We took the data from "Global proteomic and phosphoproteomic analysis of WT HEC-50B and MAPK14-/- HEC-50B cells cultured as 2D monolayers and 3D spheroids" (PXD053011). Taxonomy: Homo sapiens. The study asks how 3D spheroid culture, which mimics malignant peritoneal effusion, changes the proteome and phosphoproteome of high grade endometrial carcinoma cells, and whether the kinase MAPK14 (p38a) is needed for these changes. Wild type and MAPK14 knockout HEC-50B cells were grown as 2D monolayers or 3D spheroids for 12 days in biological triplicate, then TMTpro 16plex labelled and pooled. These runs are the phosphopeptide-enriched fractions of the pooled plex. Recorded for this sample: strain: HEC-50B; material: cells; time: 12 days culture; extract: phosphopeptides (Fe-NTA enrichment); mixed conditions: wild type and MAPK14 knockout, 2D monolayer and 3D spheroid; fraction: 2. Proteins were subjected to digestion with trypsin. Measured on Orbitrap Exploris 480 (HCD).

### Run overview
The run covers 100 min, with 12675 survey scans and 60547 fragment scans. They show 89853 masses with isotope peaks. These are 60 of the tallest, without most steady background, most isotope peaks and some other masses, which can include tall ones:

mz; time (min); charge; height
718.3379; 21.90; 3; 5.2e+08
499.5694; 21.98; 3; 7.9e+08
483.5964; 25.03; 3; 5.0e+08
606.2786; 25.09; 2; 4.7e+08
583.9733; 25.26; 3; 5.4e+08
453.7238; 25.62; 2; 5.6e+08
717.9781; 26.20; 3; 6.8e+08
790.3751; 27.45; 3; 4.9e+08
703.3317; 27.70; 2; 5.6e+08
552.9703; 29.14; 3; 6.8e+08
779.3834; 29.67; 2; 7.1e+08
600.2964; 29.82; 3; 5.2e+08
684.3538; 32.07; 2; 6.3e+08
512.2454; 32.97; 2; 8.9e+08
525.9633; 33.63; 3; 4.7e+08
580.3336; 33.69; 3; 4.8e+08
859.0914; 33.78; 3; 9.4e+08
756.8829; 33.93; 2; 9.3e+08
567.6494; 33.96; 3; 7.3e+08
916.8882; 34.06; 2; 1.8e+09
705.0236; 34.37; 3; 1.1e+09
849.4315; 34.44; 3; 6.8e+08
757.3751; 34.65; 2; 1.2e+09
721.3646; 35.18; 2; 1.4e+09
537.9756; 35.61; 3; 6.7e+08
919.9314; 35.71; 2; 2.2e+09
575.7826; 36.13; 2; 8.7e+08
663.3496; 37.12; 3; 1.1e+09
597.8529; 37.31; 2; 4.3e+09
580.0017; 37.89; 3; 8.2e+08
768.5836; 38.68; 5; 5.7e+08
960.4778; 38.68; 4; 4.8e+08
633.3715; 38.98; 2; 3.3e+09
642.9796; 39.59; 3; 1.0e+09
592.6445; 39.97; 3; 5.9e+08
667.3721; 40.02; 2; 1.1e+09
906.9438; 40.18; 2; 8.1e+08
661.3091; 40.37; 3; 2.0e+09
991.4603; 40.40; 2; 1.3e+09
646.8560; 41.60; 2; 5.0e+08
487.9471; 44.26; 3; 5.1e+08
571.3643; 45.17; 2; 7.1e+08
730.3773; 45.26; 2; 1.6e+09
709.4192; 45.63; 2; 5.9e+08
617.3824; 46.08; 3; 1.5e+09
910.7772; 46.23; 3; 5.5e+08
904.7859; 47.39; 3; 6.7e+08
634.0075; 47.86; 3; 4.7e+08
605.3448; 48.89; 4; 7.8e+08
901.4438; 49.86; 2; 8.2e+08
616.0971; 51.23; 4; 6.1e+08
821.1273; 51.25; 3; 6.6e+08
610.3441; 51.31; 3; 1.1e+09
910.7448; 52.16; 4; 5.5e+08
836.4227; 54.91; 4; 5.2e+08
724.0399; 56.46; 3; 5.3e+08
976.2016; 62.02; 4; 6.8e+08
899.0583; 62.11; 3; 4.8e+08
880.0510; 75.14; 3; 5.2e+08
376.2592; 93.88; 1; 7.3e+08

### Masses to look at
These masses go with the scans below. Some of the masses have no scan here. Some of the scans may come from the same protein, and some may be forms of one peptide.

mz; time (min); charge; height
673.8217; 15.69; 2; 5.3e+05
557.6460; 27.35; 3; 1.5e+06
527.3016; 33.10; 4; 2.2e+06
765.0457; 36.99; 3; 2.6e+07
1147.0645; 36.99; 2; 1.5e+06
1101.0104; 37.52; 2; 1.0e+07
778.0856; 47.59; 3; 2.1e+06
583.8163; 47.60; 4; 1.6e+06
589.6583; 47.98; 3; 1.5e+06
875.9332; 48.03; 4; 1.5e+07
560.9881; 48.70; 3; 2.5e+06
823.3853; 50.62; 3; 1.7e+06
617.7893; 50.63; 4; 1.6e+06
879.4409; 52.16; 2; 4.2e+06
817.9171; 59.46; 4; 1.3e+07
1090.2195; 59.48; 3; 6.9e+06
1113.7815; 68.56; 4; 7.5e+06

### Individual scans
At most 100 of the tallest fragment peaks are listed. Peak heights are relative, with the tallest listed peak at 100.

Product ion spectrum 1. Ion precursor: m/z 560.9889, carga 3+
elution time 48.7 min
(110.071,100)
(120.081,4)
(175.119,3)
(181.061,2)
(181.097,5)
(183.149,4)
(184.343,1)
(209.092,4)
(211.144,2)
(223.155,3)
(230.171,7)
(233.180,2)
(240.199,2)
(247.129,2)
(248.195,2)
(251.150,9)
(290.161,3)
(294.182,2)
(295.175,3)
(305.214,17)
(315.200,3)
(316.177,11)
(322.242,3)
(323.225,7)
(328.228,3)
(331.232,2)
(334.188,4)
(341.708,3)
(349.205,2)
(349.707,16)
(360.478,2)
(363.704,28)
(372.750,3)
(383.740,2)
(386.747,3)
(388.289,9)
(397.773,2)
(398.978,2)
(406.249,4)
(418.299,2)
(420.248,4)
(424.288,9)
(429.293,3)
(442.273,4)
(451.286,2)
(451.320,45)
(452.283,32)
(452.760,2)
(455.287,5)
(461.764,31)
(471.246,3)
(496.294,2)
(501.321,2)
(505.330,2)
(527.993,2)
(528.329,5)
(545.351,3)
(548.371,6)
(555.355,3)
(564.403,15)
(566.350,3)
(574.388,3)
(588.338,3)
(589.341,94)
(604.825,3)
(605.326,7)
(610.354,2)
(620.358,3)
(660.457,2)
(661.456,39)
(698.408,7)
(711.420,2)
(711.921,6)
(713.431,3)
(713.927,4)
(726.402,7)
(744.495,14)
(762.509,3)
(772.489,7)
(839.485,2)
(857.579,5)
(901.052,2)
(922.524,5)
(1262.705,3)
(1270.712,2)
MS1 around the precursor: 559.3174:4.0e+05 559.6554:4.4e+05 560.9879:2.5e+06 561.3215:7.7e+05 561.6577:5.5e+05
Labelled peaks:
mz,ion
110.071,Imm-H
589.341,b2+
451.320,y1+
661.456,y3+
452.283,b1+
461.764,b5-H3PO4++
363.704,b3++
305.214,cleaved tag
564.403,y2+
744.495,y4-H3PO4+
424.288,a1+
251.150,internal HL
726.402,b3+
698.408,a3+
528.329,precursor-H3PO4+++
857.579,y5-H3PO4+
922.524,b5-H3PO4+
120.081,Imm-F
183.149,internal PL-CO
420.248,b4++
429.293,y5-H3PO4++
295.175,b2++
566.350,y7-H3PO4++
372.750,y4-H3PO4++
223.155,internal HL-CO
839.485,b4+
211.144,internal PL
331.232,y3++
Peptide candidates:
1. [TMTpro]-FHHLT[Phospho]PLK[TMTpro] [99%]
Source protein: YEATS domain-containing protein 2 (YEATS2, Q9ULM3)

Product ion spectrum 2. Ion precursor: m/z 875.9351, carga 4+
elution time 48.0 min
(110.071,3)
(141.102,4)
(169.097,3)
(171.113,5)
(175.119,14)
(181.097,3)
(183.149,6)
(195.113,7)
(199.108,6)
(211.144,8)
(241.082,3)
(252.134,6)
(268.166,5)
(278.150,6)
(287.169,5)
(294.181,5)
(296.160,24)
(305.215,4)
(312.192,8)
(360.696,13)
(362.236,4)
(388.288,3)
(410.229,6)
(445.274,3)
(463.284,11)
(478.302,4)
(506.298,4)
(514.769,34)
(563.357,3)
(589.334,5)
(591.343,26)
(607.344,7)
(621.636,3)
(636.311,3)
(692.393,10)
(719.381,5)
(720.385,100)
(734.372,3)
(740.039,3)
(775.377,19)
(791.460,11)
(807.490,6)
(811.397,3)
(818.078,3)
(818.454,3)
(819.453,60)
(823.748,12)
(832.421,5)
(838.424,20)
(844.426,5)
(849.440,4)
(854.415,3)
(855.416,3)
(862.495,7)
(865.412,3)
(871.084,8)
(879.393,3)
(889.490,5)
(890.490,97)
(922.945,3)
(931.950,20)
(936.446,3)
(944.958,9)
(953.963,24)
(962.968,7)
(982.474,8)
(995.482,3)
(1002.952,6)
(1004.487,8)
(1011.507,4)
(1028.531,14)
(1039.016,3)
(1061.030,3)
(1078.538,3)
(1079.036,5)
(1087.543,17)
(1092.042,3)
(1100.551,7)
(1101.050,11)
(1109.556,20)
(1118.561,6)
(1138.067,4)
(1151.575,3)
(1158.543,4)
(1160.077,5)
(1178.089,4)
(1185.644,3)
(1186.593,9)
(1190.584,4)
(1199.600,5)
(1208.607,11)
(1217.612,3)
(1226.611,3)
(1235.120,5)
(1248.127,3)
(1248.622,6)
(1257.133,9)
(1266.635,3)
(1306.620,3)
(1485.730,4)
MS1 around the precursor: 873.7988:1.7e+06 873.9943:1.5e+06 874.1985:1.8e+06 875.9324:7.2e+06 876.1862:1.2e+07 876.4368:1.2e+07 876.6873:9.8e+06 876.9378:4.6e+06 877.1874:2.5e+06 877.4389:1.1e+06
Labelled peaks:
mz,ion
720.385,b4+
890.490,b6+
819.453,b5+
514.769,y9++
591.343,b3+
953.963,y18-H3PO4++
296.160,internal PPT
775.377,y7+
1028.531,y9+
175.119,y1+
791.460,a5+
463.284,b2+
1208.607,y23-H3PO4++
692.393,a4+
1257.133,y24-H3PO4++
1004.487,y19-H3PO4++
211.144,internal PL
312.192,internal TPL
871.084,y24+++
195.113,internal PP
862.495,a6+
607.344,internal PPTPLT
183.149,internal PL-CO
199.108,internal PT
1002.952,y18++
278.150,internal PPT-H2O
294.181,internal TPL-H2O
268.166,internal VAP
171.113,internal VA
1160.077,y22-H3PO4++
506.298,internal PPTPL
1158.543,y21++
362.236,b1+
305.215,cleaved tag
141.102,internal AP-CO
1011.507,y9-NH3+
169.097,internal AP
110.071,Imm-H
181.097,internal PT-H2O
811.397,y15-H3PO4++
1061.030,y20-H3PO4++
1185.644,b9+
445.274,b2-H2O+
Peptide candidates:
1. [TMTpro]-GTQEVAPPTPLTPTSHTANTS[Phospho]PRPVSGMER [80%]
2. [TMTpro]-GTQEVAPPTPLTPTSHT[Phospho]ANTSPRPVSGMER [10%]
Positional isomers that this scan does not fully resolve.
Source protein: Isoform 2 of Casein kinase I isoform delta (CSNK1D, P48730-2) (or a close relative)

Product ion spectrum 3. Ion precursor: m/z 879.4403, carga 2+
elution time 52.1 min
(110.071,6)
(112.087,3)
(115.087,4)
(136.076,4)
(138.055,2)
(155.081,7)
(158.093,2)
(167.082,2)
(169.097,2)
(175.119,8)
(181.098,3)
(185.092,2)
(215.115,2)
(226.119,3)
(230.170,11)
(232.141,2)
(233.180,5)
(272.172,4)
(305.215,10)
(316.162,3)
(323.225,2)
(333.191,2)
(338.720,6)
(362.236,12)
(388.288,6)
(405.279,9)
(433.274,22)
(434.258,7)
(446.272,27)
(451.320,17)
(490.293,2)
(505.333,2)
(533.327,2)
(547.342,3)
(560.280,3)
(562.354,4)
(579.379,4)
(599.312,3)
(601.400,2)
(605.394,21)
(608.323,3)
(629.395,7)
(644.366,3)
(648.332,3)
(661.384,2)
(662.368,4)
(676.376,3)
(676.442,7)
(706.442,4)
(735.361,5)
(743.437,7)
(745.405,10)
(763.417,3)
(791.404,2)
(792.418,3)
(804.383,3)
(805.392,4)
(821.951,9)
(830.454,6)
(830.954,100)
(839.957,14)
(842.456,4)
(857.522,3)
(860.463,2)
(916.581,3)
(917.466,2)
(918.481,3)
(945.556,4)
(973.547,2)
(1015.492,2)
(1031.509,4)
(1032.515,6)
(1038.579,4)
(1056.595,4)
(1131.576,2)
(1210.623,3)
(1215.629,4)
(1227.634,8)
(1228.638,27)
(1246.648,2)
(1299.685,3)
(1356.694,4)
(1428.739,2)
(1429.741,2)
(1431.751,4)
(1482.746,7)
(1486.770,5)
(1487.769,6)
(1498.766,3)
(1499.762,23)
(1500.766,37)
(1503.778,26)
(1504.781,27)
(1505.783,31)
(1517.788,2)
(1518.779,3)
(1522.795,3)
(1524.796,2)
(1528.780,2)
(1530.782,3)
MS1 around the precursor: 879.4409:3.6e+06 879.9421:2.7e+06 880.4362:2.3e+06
Labelled peaks:
mz,ion
446.272,y4+
433.274,b2+
362.236,b1+
305.215,cleaved tag
405.279,a2+
1227.634,y12-H3PO4+
175.119,y1+
743.437,b5+
629.395,b4+
830.454,precursor-H3PO4++
735.361,y7+
1031.509,y10-H3PO4+
648.332,y6+
804.383,y8-H3PO4+
112.087,Imm-R-NH3
316.162,y3-NH3+
601.400,a4+
215.115,y2-NH3+
917.466,y9-H3PO4+
158.093,y1-NH3+
232.141,y2+
333.191,y3+
Peptide candidates:
1. [TMTpro]-GAPVNIS[Phospho]SSDLTGR [95%]
Source protein: Isoform 2 of Casein kinase I isoform delta (CSNK1D, P48730-2) (or a close relative)

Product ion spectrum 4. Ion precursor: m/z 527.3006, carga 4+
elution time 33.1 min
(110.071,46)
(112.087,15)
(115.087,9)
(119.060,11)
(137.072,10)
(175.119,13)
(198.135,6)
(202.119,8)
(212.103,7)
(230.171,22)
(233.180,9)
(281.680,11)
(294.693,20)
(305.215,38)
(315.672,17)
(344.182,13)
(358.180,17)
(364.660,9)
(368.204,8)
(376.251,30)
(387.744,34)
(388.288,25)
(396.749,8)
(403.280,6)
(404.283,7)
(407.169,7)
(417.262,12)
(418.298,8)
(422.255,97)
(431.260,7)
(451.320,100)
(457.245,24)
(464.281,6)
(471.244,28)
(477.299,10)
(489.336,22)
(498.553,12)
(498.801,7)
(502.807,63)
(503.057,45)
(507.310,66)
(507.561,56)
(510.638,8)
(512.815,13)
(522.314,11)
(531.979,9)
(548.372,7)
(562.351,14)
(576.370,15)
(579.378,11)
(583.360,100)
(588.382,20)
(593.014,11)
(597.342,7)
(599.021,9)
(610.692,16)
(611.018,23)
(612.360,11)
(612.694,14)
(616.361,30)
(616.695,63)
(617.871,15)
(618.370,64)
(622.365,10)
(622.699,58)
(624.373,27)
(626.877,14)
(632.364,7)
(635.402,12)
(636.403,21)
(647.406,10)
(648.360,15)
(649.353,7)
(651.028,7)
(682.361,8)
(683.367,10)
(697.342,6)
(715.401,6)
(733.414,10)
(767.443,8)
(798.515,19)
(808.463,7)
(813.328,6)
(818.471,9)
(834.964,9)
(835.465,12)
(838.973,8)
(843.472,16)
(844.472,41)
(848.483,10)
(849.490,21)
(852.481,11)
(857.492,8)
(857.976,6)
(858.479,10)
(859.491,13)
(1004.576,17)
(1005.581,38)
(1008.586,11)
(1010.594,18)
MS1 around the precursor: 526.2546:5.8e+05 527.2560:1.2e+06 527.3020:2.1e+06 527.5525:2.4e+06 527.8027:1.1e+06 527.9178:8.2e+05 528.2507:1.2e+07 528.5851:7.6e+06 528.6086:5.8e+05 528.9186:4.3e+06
Labelled peaks:
mz,ion
583.360,y8++
451.320,y1+
422.255,b5-H3PO4++
502.807,precursor-H3PO4++++
110.071,Imm-H
503.057,precursor-H3PO4++++ isotope
305.215,cleaved tag
387.744,b4++
376.251,b1+
471.244,b5++
489.336,b2+
588.382,y2+
294.693,y2++
798.515,y4+
617.871,y9-H3PO4++
112.087,Imm-R-NH3
368.204,internal PGGR
212.103,internal PGG
Peptide candidates:
1. [TMTpro]-AIERS[Phospho]PGGRPIHK[TMTpro] [99%]
Source protein: Mitochondrial fission regulator 2 (MTFR2, Q6P444)

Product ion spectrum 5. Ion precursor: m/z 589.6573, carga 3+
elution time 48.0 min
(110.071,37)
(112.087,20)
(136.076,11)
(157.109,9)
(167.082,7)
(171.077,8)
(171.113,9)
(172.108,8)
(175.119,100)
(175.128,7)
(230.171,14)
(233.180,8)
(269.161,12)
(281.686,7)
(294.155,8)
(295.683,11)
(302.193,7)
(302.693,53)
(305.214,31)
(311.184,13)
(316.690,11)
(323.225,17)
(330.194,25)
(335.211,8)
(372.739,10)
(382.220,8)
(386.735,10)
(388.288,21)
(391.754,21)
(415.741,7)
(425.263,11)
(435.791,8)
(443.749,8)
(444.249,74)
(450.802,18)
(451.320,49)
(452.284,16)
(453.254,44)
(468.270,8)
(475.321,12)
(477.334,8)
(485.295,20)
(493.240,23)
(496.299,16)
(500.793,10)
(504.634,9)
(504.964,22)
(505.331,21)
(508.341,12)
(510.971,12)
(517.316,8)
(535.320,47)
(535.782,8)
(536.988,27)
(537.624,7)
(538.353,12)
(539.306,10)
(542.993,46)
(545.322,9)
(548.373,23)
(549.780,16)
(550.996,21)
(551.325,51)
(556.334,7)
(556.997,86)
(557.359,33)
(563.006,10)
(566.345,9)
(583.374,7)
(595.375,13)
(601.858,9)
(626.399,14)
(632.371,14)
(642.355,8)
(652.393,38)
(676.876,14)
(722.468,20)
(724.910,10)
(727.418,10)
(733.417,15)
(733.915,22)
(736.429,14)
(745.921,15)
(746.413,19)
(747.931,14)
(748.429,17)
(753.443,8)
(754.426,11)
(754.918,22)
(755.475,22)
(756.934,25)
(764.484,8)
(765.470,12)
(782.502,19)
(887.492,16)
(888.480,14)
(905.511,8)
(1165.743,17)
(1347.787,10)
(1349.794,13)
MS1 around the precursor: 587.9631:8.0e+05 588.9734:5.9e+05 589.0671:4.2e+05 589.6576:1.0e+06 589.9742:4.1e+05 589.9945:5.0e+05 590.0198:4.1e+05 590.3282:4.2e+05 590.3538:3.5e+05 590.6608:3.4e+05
Labelled peaks:
mz,ion
175.119,y1+
556.997,precursor-H3PO4+++
444.249,b5-H3PO4++
652.393,y6-NH3+
305.214,cleaved tag
330.194,b3-H3PO4++
493.240,b5++
391.754,y7++
485.295,y4+
112.087,Imm-R-NH3
782.502,y7+
887.492,b5-H3PO4+
549.780,b6++
311.184,internal PGR
765.470,y7-NH3+
295.683,b2++
386.735,b4-H3PO4++
500.793,b6-H3PO4++
539.306,y5-NH3+
157.109,y1-H2O+
468.270,y4-NH3+
335.211,y6++
382.220,internal APGR
556.334,y5+
Peptide candidates:
1. [TMTpro]-RES[Phospho]LDILAPGRR [99%]
Source protein: Pleckstrin homology domain-containing family G member 5 (PLEKHG5, O94827)

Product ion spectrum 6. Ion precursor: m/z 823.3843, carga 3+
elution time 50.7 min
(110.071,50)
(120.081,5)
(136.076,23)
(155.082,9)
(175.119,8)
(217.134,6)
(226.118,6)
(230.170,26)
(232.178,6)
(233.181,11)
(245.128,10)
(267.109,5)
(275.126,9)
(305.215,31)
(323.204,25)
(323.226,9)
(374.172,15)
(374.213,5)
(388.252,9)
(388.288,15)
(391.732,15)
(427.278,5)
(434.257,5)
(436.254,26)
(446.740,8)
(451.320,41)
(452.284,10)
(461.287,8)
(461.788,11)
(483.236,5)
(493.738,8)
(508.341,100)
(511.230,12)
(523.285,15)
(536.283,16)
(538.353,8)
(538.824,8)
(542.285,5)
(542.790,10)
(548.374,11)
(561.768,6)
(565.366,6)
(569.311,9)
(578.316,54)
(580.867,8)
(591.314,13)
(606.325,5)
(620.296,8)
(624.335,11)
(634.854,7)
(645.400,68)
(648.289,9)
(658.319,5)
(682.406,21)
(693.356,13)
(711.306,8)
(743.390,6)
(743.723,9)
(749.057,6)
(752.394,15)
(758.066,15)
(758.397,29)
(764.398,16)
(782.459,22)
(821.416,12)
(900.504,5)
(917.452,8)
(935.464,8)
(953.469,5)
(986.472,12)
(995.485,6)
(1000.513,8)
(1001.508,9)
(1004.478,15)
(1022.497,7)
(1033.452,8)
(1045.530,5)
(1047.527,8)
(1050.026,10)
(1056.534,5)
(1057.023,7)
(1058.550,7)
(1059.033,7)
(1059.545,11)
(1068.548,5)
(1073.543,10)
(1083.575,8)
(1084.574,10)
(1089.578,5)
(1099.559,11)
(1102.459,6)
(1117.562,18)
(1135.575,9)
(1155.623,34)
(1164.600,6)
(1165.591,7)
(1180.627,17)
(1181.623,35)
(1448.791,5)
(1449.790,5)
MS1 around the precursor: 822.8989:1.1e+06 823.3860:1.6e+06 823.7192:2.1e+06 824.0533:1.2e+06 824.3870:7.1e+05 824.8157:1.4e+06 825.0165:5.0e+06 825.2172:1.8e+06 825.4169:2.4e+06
Labelled peaks:
mz,ion
508.341,y2+
645.400,y3+
578.316,y7++
110.071,Imm-H
451.320,y1+
1155.623,y7+
305.215,cleaved tag
436.254,b1+
323.204,y3++
782.459,y4+
391.732,y4++
374.172,internal PFE
523.285,b2+
693.356,b4-H3PO4+
511.230,internal PFEH
821.416,b5-H3PO4+
624.335,b3+
245.128,internal PF
569.311,y7-H2O++
648.289,internal PFEHH
275.126,internal HH
935.464,b6-H3PO4+
634.854,y8++
217.134,internal PF-CO
1102.459,b7-H3PO4+
267.109,internal EH
606.325,b3-H2O+
120.081,Imm-F
Peptide candidates:
1. [TMTpro]-MSTS[Phospho]QNS[Phospho]IPFEHHGK[TMTpro] [95%]
Source protein: Isoform 2 of Casein kinase I isoform delta (CSNK1D, P48730-2)

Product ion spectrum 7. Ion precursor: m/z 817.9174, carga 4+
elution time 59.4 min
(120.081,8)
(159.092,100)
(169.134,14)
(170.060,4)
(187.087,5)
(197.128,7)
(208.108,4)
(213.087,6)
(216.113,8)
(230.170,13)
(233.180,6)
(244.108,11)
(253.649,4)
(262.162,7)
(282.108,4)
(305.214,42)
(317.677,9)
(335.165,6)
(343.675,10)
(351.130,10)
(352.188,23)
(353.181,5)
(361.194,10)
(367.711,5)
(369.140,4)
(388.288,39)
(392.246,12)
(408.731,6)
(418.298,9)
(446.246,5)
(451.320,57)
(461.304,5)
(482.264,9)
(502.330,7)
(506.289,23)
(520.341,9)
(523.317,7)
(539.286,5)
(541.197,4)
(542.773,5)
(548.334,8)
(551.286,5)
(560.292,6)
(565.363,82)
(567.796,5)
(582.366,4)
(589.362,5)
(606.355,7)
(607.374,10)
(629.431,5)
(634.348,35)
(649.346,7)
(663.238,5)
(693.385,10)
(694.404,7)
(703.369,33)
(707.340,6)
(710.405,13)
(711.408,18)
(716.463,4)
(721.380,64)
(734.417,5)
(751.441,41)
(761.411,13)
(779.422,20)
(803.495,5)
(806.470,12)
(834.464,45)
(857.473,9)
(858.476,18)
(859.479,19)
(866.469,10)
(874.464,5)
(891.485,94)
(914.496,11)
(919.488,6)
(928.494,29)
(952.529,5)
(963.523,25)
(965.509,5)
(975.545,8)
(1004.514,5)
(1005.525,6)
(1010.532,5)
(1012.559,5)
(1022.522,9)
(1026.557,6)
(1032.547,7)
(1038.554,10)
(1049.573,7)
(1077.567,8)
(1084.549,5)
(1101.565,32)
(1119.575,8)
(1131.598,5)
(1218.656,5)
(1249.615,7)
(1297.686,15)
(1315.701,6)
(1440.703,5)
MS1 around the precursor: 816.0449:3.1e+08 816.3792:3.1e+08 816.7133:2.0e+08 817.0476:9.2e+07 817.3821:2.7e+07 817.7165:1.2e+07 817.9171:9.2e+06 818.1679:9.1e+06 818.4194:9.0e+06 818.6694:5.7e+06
Labelled peaks:
mz,ion
159.092,Imm-W
891.485,b6+
565.363,y2+
721.380,b4+
451.320,y1+
834.464,b5+
305.214,cleaved tag
751.441,y3+
634.348,b3+
703.369,b4-H2O+
928.494,b12++
963.523,y5+
506.289,b2+
169.134,internal PV-CO
392.246,b1+
806.470,a5+
244.108,internal GW
607.374,internal SSK[TMTpro]
866.469,y4+
693.385,a4+
482.264,y5++
520.341,internal SK[TMTpro]
548.334,y2-NH3+
1077.567,b7+
1119.575,y7-H3PO4+
216.113,internal GW-CO
1249.615,b9+
502.330,internal SK[TMTpro]-H2O
1032.547,y6-H3PO4+
606.355,a3+
197.128,internal PV
1049.573,a7+
707.340,y9++
560.292,y7-H3PO4++
1026.557,b14++
1315.701,y9-H3PO4+
919.488,b12-H2O++
213.087,internal PD
367.711,y3-NH3++
663.238,internal PVSS[Phospho]PD
589.362,internal SSK[TMTpro]-H2O
734.417,y3-NH3+
629.431,internal K[TMTpro]PV
1010.532,y12++
874.464,b6-NH3+
716.463,internal SK[TMTpro]PV
Peptide candidates:
1. [TMTpro]-SNQSLGWGDSSK[TMTpro]PVSS[Phospho]PDWNK[TMTpro] [90%]
2. [TMTpro]-SNQSLGWGDSSK[TMTpro]PVS[Phospho]SPDWNK[TMTpro] [5%]
Positional isomers that this scan does not fully resolve.
Source protein: Trinucleotide repeat-containing gene 6A protein (TNRC6A, Q8NDV7)

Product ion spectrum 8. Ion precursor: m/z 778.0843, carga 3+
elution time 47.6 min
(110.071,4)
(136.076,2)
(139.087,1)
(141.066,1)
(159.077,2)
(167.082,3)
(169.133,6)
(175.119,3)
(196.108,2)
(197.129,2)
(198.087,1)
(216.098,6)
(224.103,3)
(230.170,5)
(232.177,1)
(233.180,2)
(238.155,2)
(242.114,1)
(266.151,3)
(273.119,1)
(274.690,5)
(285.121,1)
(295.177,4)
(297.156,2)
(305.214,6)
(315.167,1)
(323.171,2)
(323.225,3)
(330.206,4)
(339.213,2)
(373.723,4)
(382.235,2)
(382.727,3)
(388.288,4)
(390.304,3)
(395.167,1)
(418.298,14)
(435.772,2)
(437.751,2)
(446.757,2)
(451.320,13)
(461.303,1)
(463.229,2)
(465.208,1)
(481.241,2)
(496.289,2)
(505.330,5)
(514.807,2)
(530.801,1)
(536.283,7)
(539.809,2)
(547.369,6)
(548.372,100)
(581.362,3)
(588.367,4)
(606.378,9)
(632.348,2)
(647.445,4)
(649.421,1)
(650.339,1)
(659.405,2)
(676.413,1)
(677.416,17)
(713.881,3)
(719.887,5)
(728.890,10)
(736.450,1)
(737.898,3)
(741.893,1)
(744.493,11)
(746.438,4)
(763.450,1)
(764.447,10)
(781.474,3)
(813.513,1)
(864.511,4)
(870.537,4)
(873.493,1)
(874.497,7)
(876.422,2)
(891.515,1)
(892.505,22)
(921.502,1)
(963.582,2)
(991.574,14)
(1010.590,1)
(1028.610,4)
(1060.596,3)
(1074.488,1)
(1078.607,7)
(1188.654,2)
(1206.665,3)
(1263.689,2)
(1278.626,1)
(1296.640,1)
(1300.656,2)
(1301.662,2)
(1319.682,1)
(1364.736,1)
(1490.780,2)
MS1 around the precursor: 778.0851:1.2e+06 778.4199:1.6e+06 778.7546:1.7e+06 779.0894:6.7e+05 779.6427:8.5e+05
Labelled peaks:
mz,ion
548.372,y2+
892.505,b6+
677.416,b4+
991.574,b7+
418.298,b1+
451.320,y1+
744.493,y4+
764.447,b5+
606.378,b3+
874.497,b6-H2O+
1078.607,b8+
216.098,internal SQ
169.133,internal PV-CO
305.214,cleaved tag
274.690,y2++
505.330,b2+
647.445,y3+
870.537,y6-H3PO4+
746.438,b5-H2O+
588.367,b3-H2O+
864.511,a6+
1028.610,y8-H3PO4+
1060.596,b8-H2O+
1206.665,b9+
390.304,a1+
1188.654,b9-H2O+
435.772,y6-H3PO4++
1263.689,b10+
514.807,y8-H3PO4++
197.129,internal PV
1490.780,b13-H3PO4+
963.582,a7+
159.077,internal AS
659.405,b4-H2O+
297.156,internal SQV-H2O
813.513,y5-H3PO4+
315.167,internal SQV
649.421,a4+
198.087,internal SQ-H2O
736.450,a5+
273.119,internal SQG
1364.736,b11+
141.066,internal AS-H2O
Peptide candidates:
1. [TMTpro]-ISTASQVSQGTGS[Phospho]PVPK[TMTpro] [99%]
Source protein: YEATS domain-containing protein 2 (YEATS2, Q9ULM3)

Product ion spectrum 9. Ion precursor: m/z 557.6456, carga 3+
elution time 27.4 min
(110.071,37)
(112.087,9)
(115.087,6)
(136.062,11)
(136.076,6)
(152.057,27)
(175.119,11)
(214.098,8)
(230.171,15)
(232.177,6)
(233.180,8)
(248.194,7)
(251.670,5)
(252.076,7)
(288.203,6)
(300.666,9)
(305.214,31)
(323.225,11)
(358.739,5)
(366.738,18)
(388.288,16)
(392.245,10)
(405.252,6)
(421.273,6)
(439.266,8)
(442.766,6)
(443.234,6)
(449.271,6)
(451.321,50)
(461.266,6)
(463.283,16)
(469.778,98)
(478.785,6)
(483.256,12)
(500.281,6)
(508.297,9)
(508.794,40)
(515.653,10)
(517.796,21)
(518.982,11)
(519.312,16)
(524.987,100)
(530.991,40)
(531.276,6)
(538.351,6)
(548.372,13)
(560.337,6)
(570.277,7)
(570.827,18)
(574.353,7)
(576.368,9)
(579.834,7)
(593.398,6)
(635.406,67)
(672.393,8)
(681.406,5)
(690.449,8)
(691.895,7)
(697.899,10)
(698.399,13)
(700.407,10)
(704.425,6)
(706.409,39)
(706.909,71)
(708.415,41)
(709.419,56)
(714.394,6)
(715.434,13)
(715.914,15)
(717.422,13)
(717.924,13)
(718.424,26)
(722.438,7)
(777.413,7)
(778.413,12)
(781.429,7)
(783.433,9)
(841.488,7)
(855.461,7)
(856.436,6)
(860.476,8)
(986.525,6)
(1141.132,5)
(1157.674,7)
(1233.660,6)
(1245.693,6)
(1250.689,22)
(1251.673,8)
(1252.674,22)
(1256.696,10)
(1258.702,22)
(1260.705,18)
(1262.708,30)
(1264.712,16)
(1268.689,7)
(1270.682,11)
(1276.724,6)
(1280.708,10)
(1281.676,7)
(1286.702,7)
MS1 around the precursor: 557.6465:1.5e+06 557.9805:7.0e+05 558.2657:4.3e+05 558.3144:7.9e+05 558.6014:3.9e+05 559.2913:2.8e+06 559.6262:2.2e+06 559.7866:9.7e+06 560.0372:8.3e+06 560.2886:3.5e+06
Labelled peaks:
mz,ion
524.987,precursor-H3PO4+++
469.778,b6-H3PO4++
635.406,y3+
451.321,y1+
110.071,Imm-H
305.214,cleaved tag
366.738,b4++
463.283,b2+
548.372,a3+
715.434,b4-NH3+
392.245,b1+
576.368,b3+
112.087,Imm-R-NH3
841.488,y5-H3PO4+
538.351,y2+
704.425,y4-H3PO4+
Peptide candidates:
1. [TMTpro]-SAIRHS[Phospho]PSK[TMTpro] [99%]
Source protein: Microtubule cross-linking factor 2 (MTCL2, O94964)

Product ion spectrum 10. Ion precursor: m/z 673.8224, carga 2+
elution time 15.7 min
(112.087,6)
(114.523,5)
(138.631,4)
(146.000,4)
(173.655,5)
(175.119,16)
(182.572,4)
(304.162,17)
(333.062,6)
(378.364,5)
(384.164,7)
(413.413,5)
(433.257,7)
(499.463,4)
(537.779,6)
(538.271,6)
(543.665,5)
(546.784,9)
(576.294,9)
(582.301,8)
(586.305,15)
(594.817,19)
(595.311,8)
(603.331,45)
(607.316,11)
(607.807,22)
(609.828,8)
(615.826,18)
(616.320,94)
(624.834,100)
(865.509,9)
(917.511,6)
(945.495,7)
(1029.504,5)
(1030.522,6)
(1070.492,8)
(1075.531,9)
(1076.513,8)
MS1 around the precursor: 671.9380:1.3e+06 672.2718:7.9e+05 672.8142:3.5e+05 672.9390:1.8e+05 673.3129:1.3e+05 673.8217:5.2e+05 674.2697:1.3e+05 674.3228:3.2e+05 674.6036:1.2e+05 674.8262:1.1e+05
Labelled peaks: nothing assigned
Peptide candidates: none found

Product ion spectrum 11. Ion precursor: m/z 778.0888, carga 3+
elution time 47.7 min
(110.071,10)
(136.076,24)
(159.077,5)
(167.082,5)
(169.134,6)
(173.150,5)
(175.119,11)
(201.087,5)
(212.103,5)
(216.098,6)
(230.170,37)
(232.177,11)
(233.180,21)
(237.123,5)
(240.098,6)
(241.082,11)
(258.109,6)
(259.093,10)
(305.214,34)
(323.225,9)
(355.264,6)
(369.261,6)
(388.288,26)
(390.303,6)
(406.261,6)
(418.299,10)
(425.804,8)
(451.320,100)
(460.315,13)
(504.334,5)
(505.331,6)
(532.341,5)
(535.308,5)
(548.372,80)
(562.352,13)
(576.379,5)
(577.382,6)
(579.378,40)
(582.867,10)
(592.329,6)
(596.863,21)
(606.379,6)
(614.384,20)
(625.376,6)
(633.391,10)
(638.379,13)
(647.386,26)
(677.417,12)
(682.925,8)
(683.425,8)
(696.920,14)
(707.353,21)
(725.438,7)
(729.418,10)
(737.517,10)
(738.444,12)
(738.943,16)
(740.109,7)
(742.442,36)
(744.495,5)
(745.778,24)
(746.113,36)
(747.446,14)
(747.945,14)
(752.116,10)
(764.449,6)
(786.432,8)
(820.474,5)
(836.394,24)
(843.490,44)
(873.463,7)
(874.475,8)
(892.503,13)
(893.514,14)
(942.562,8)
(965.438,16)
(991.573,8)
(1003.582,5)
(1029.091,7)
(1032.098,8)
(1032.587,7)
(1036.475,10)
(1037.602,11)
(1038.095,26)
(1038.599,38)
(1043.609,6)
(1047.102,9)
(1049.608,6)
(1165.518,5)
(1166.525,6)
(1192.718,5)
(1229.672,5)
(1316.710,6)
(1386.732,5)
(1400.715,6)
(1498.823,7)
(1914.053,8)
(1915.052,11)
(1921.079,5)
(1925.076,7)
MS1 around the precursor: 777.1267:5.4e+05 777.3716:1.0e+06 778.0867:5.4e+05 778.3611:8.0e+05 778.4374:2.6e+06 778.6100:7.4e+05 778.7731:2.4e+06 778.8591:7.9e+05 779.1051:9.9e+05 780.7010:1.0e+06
Same precursor as scan 8 and at about the same time. Shared peaks include that scan's b3+, b4+, b5+, b6+, b7+, y1+, y2+ and y4+.
Labelled peaks:
mz,ion
451.320,y1+
548.372,y2+
305.214,cleaved tag
893.514,b6+ isotope
892.503,b6+
677.417,b4+
418.299,b1+
991.573,b7+
505.331,b2+
390.303,a1+
764.449,b5+
606.379,b3+
744.495,y4+
Peptide candidates:
1. [TMTpro]-ISTASQVSQGTGS[Phospho]PVPK[TMTpro] [80%]
2. [TMTpro]-ISTASQVSQGT[Phospho]GSPVPK[TMTpro] [10%]
3. [TMTpro]-ISTASQVS[Phospho]QGTGSPVPK[TMTpro] [5%]
Positional isomers that this scan does not fully resolve.
Source protein: YEATS domain-containing protein 2 (YEATS2, Q9ULM3)

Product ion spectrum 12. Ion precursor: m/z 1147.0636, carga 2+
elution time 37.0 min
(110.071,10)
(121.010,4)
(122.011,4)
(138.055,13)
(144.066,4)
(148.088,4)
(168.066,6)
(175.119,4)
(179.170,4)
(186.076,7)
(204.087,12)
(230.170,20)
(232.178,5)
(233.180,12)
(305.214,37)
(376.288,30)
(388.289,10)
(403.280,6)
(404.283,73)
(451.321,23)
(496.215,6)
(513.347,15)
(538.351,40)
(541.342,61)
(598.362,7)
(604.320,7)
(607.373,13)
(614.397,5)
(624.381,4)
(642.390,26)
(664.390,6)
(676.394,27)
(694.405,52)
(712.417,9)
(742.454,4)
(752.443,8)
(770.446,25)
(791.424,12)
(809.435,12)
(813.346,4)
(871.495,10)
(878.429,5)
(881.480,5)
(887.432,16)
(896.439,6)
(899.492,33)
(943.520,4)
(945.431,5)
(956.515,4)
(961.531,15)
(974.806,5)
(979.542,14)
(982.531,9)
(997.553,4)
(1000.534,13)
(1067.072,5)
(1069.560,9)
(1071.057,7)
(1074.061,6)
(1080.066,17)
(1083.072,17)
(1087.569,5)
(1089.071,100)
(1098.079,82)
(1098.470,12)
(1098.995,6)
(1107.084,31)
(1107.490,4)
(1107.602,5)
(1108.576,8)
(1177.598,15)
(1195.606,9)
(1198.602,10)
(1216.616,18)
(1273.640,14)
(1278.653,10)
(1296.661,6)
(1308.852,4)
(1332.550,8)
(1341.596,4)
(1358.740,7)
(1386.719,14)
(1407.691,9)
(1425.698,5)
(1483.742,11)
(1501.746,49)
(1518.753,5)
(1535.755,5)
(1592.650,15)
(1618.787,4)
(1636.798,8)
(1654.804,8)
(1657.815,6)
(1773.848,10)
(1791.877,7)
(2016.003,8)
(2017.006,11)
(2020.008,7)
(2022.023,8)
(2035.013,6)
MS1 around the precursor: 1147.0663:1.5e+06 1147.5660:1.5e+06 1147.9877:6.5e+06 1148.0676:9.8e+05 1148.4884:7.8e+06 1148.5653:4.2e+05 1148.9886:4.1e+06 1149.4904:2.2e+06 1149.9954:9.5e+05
Labelled peaks:
mz,ion
1098.079,precursor-H3PO4++
404.283,b1+
541.342,b2+
694.405,y4-H3PO4+
1501.746,b11+
538.351,y2+
305.214,cleaved tag
899.492,b5+
376.288,a1+
642.390,b3+
770.446,b4+
451.321,y1+
1216.616,b8+
513.347,a2+
1273.640,b9+
979.542,y7-H3PO4+
1386.719,b10+
1000.534,b6+
607.373,y3-H3PO4+
809.435,y5-H3PO4+
1483.742,b11-H2O+
1198.602,b8-H2O+
871.495,a5+
110.071,Imm-H
1069.560,b7-H2O+
982.531,b6-H2O+
1195.606,y9-H3PO4+
1108.576,y8-H3PO4+
752.443,b4-H2O+
1654.804,y13-H3PO4+
1791.877,y14-H3PO4+
896.439,y14-H3PO4++
496.215,internal HTQE
1296.661,y10-H3PO4+
1657.815,b13-H3PO4+
614.397,a3+
1087.569,b7+
1425.698,y11-H3PO4+
881.480,b5-H2O+
945.431,y14++
742.454,a4+
624.381,b3-H2O+
Peptide candidates:
1. [TMTpro]-VHTQETSEGLDSS[Phospho]SK[TMTpro] [98%]
Source protein: Glutathione S-transferase C-terminal domain-containing protein (GSTCD, Q8NEC7)

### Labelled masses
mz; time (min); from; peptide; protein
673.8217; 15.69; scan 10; unknown; -
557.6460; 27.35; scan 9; [TMTpro]-SAIRHS[Phospho]PSK[TMTpro]; MTCL2
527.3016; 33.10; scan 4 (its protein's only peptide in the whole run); [TMTpro]-AIERS[Phospho]PGGRPIHK[TMTpro]; MTFR2 (rests on one peptide)
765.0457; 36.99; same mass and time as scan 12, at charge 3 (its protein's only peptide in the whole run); [TMTpro]-VHTQETSEGLDSS[Phospho]SK[TMTpro]; GSTCD (rests on one peptide)
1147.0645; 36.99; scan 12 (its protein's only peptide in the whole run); [TMTpro]-VHTQETSEGLDSS[Phospho]SK[TMTpro]; GSTCD (rests on one peptide)
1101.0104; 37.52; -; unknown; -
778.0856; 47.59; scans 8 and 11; [TMTpro]-ISTASQVSQGTGS[Phospho]PVPK[TMTpro]; YEATS2
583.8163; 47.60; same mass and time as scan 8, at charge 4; [TMTpro]-ISTASQVSQGTGS[Phospho]PVPK[TMTpro]; YEATS2
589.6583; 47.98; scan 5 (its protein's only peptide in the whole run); [TMTpro]-RES[Phospho]LDILAPGRR; PLEKHG5 (rests on one peptide)
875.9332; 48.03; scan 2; [TMTpro]-GTQEVAPPTPLTPTSHTANTS[Phospho]PRPVSGMER (site uncertain); CSNK1D (or a close relative)
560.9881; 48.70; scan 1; [TMTpro]-FHHLT[Phospho]PLK[TMTpro]; YEATS2
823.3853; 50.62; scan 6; [TMTpro]-MSTS[Phospho]QNS[Phospho]IPFEHHGK[TMTpro]; CSNK1D
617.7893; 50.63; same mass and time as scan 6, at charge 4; [TMTpro]-MSTS[Phospho]QNS[Phospho]IPFEHHGK[TMTpro]; CSNK1D
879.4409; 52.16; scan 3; [TMTpro]-GAPVNIS[Phospho]SSDLTGR; CSNK1D (or a close relative)
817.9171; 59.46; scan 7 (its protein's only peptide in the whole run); [TMTpro]-SNQSLGWGDSSK[TMTpro]PVSS[Phospho]PDWNK[TMTpro] (site uncertain); TNRC6A (rests on one peptide)
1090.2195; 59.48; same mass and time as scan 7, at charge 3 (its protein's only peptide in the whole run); [TMTpro]-SNQSLGWGDSSK[TMTpro]PVSS[Phospho]PDWNK[TMTpro] (site uncertain); TNRC6A (rests on one peptide)
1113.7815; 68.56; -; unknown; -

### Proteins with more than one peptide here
- Scans 1, 8 and 11: 2 peptides of YEATS domain-containing protein 2 (YEATS2, Q9ULM3). These scans cover residues 524-540 and 1215-1222 of its 1422 residues.
- Scans 2, 3 and 6: 3 peptides of Isoform 2 of Casein kinase I isoform delta (CSNK1D, P48730-2). These scans cover residues 336-365, 376-389 and 395-409 of its 409 residues. 2 of the peptides could also come from a close relative.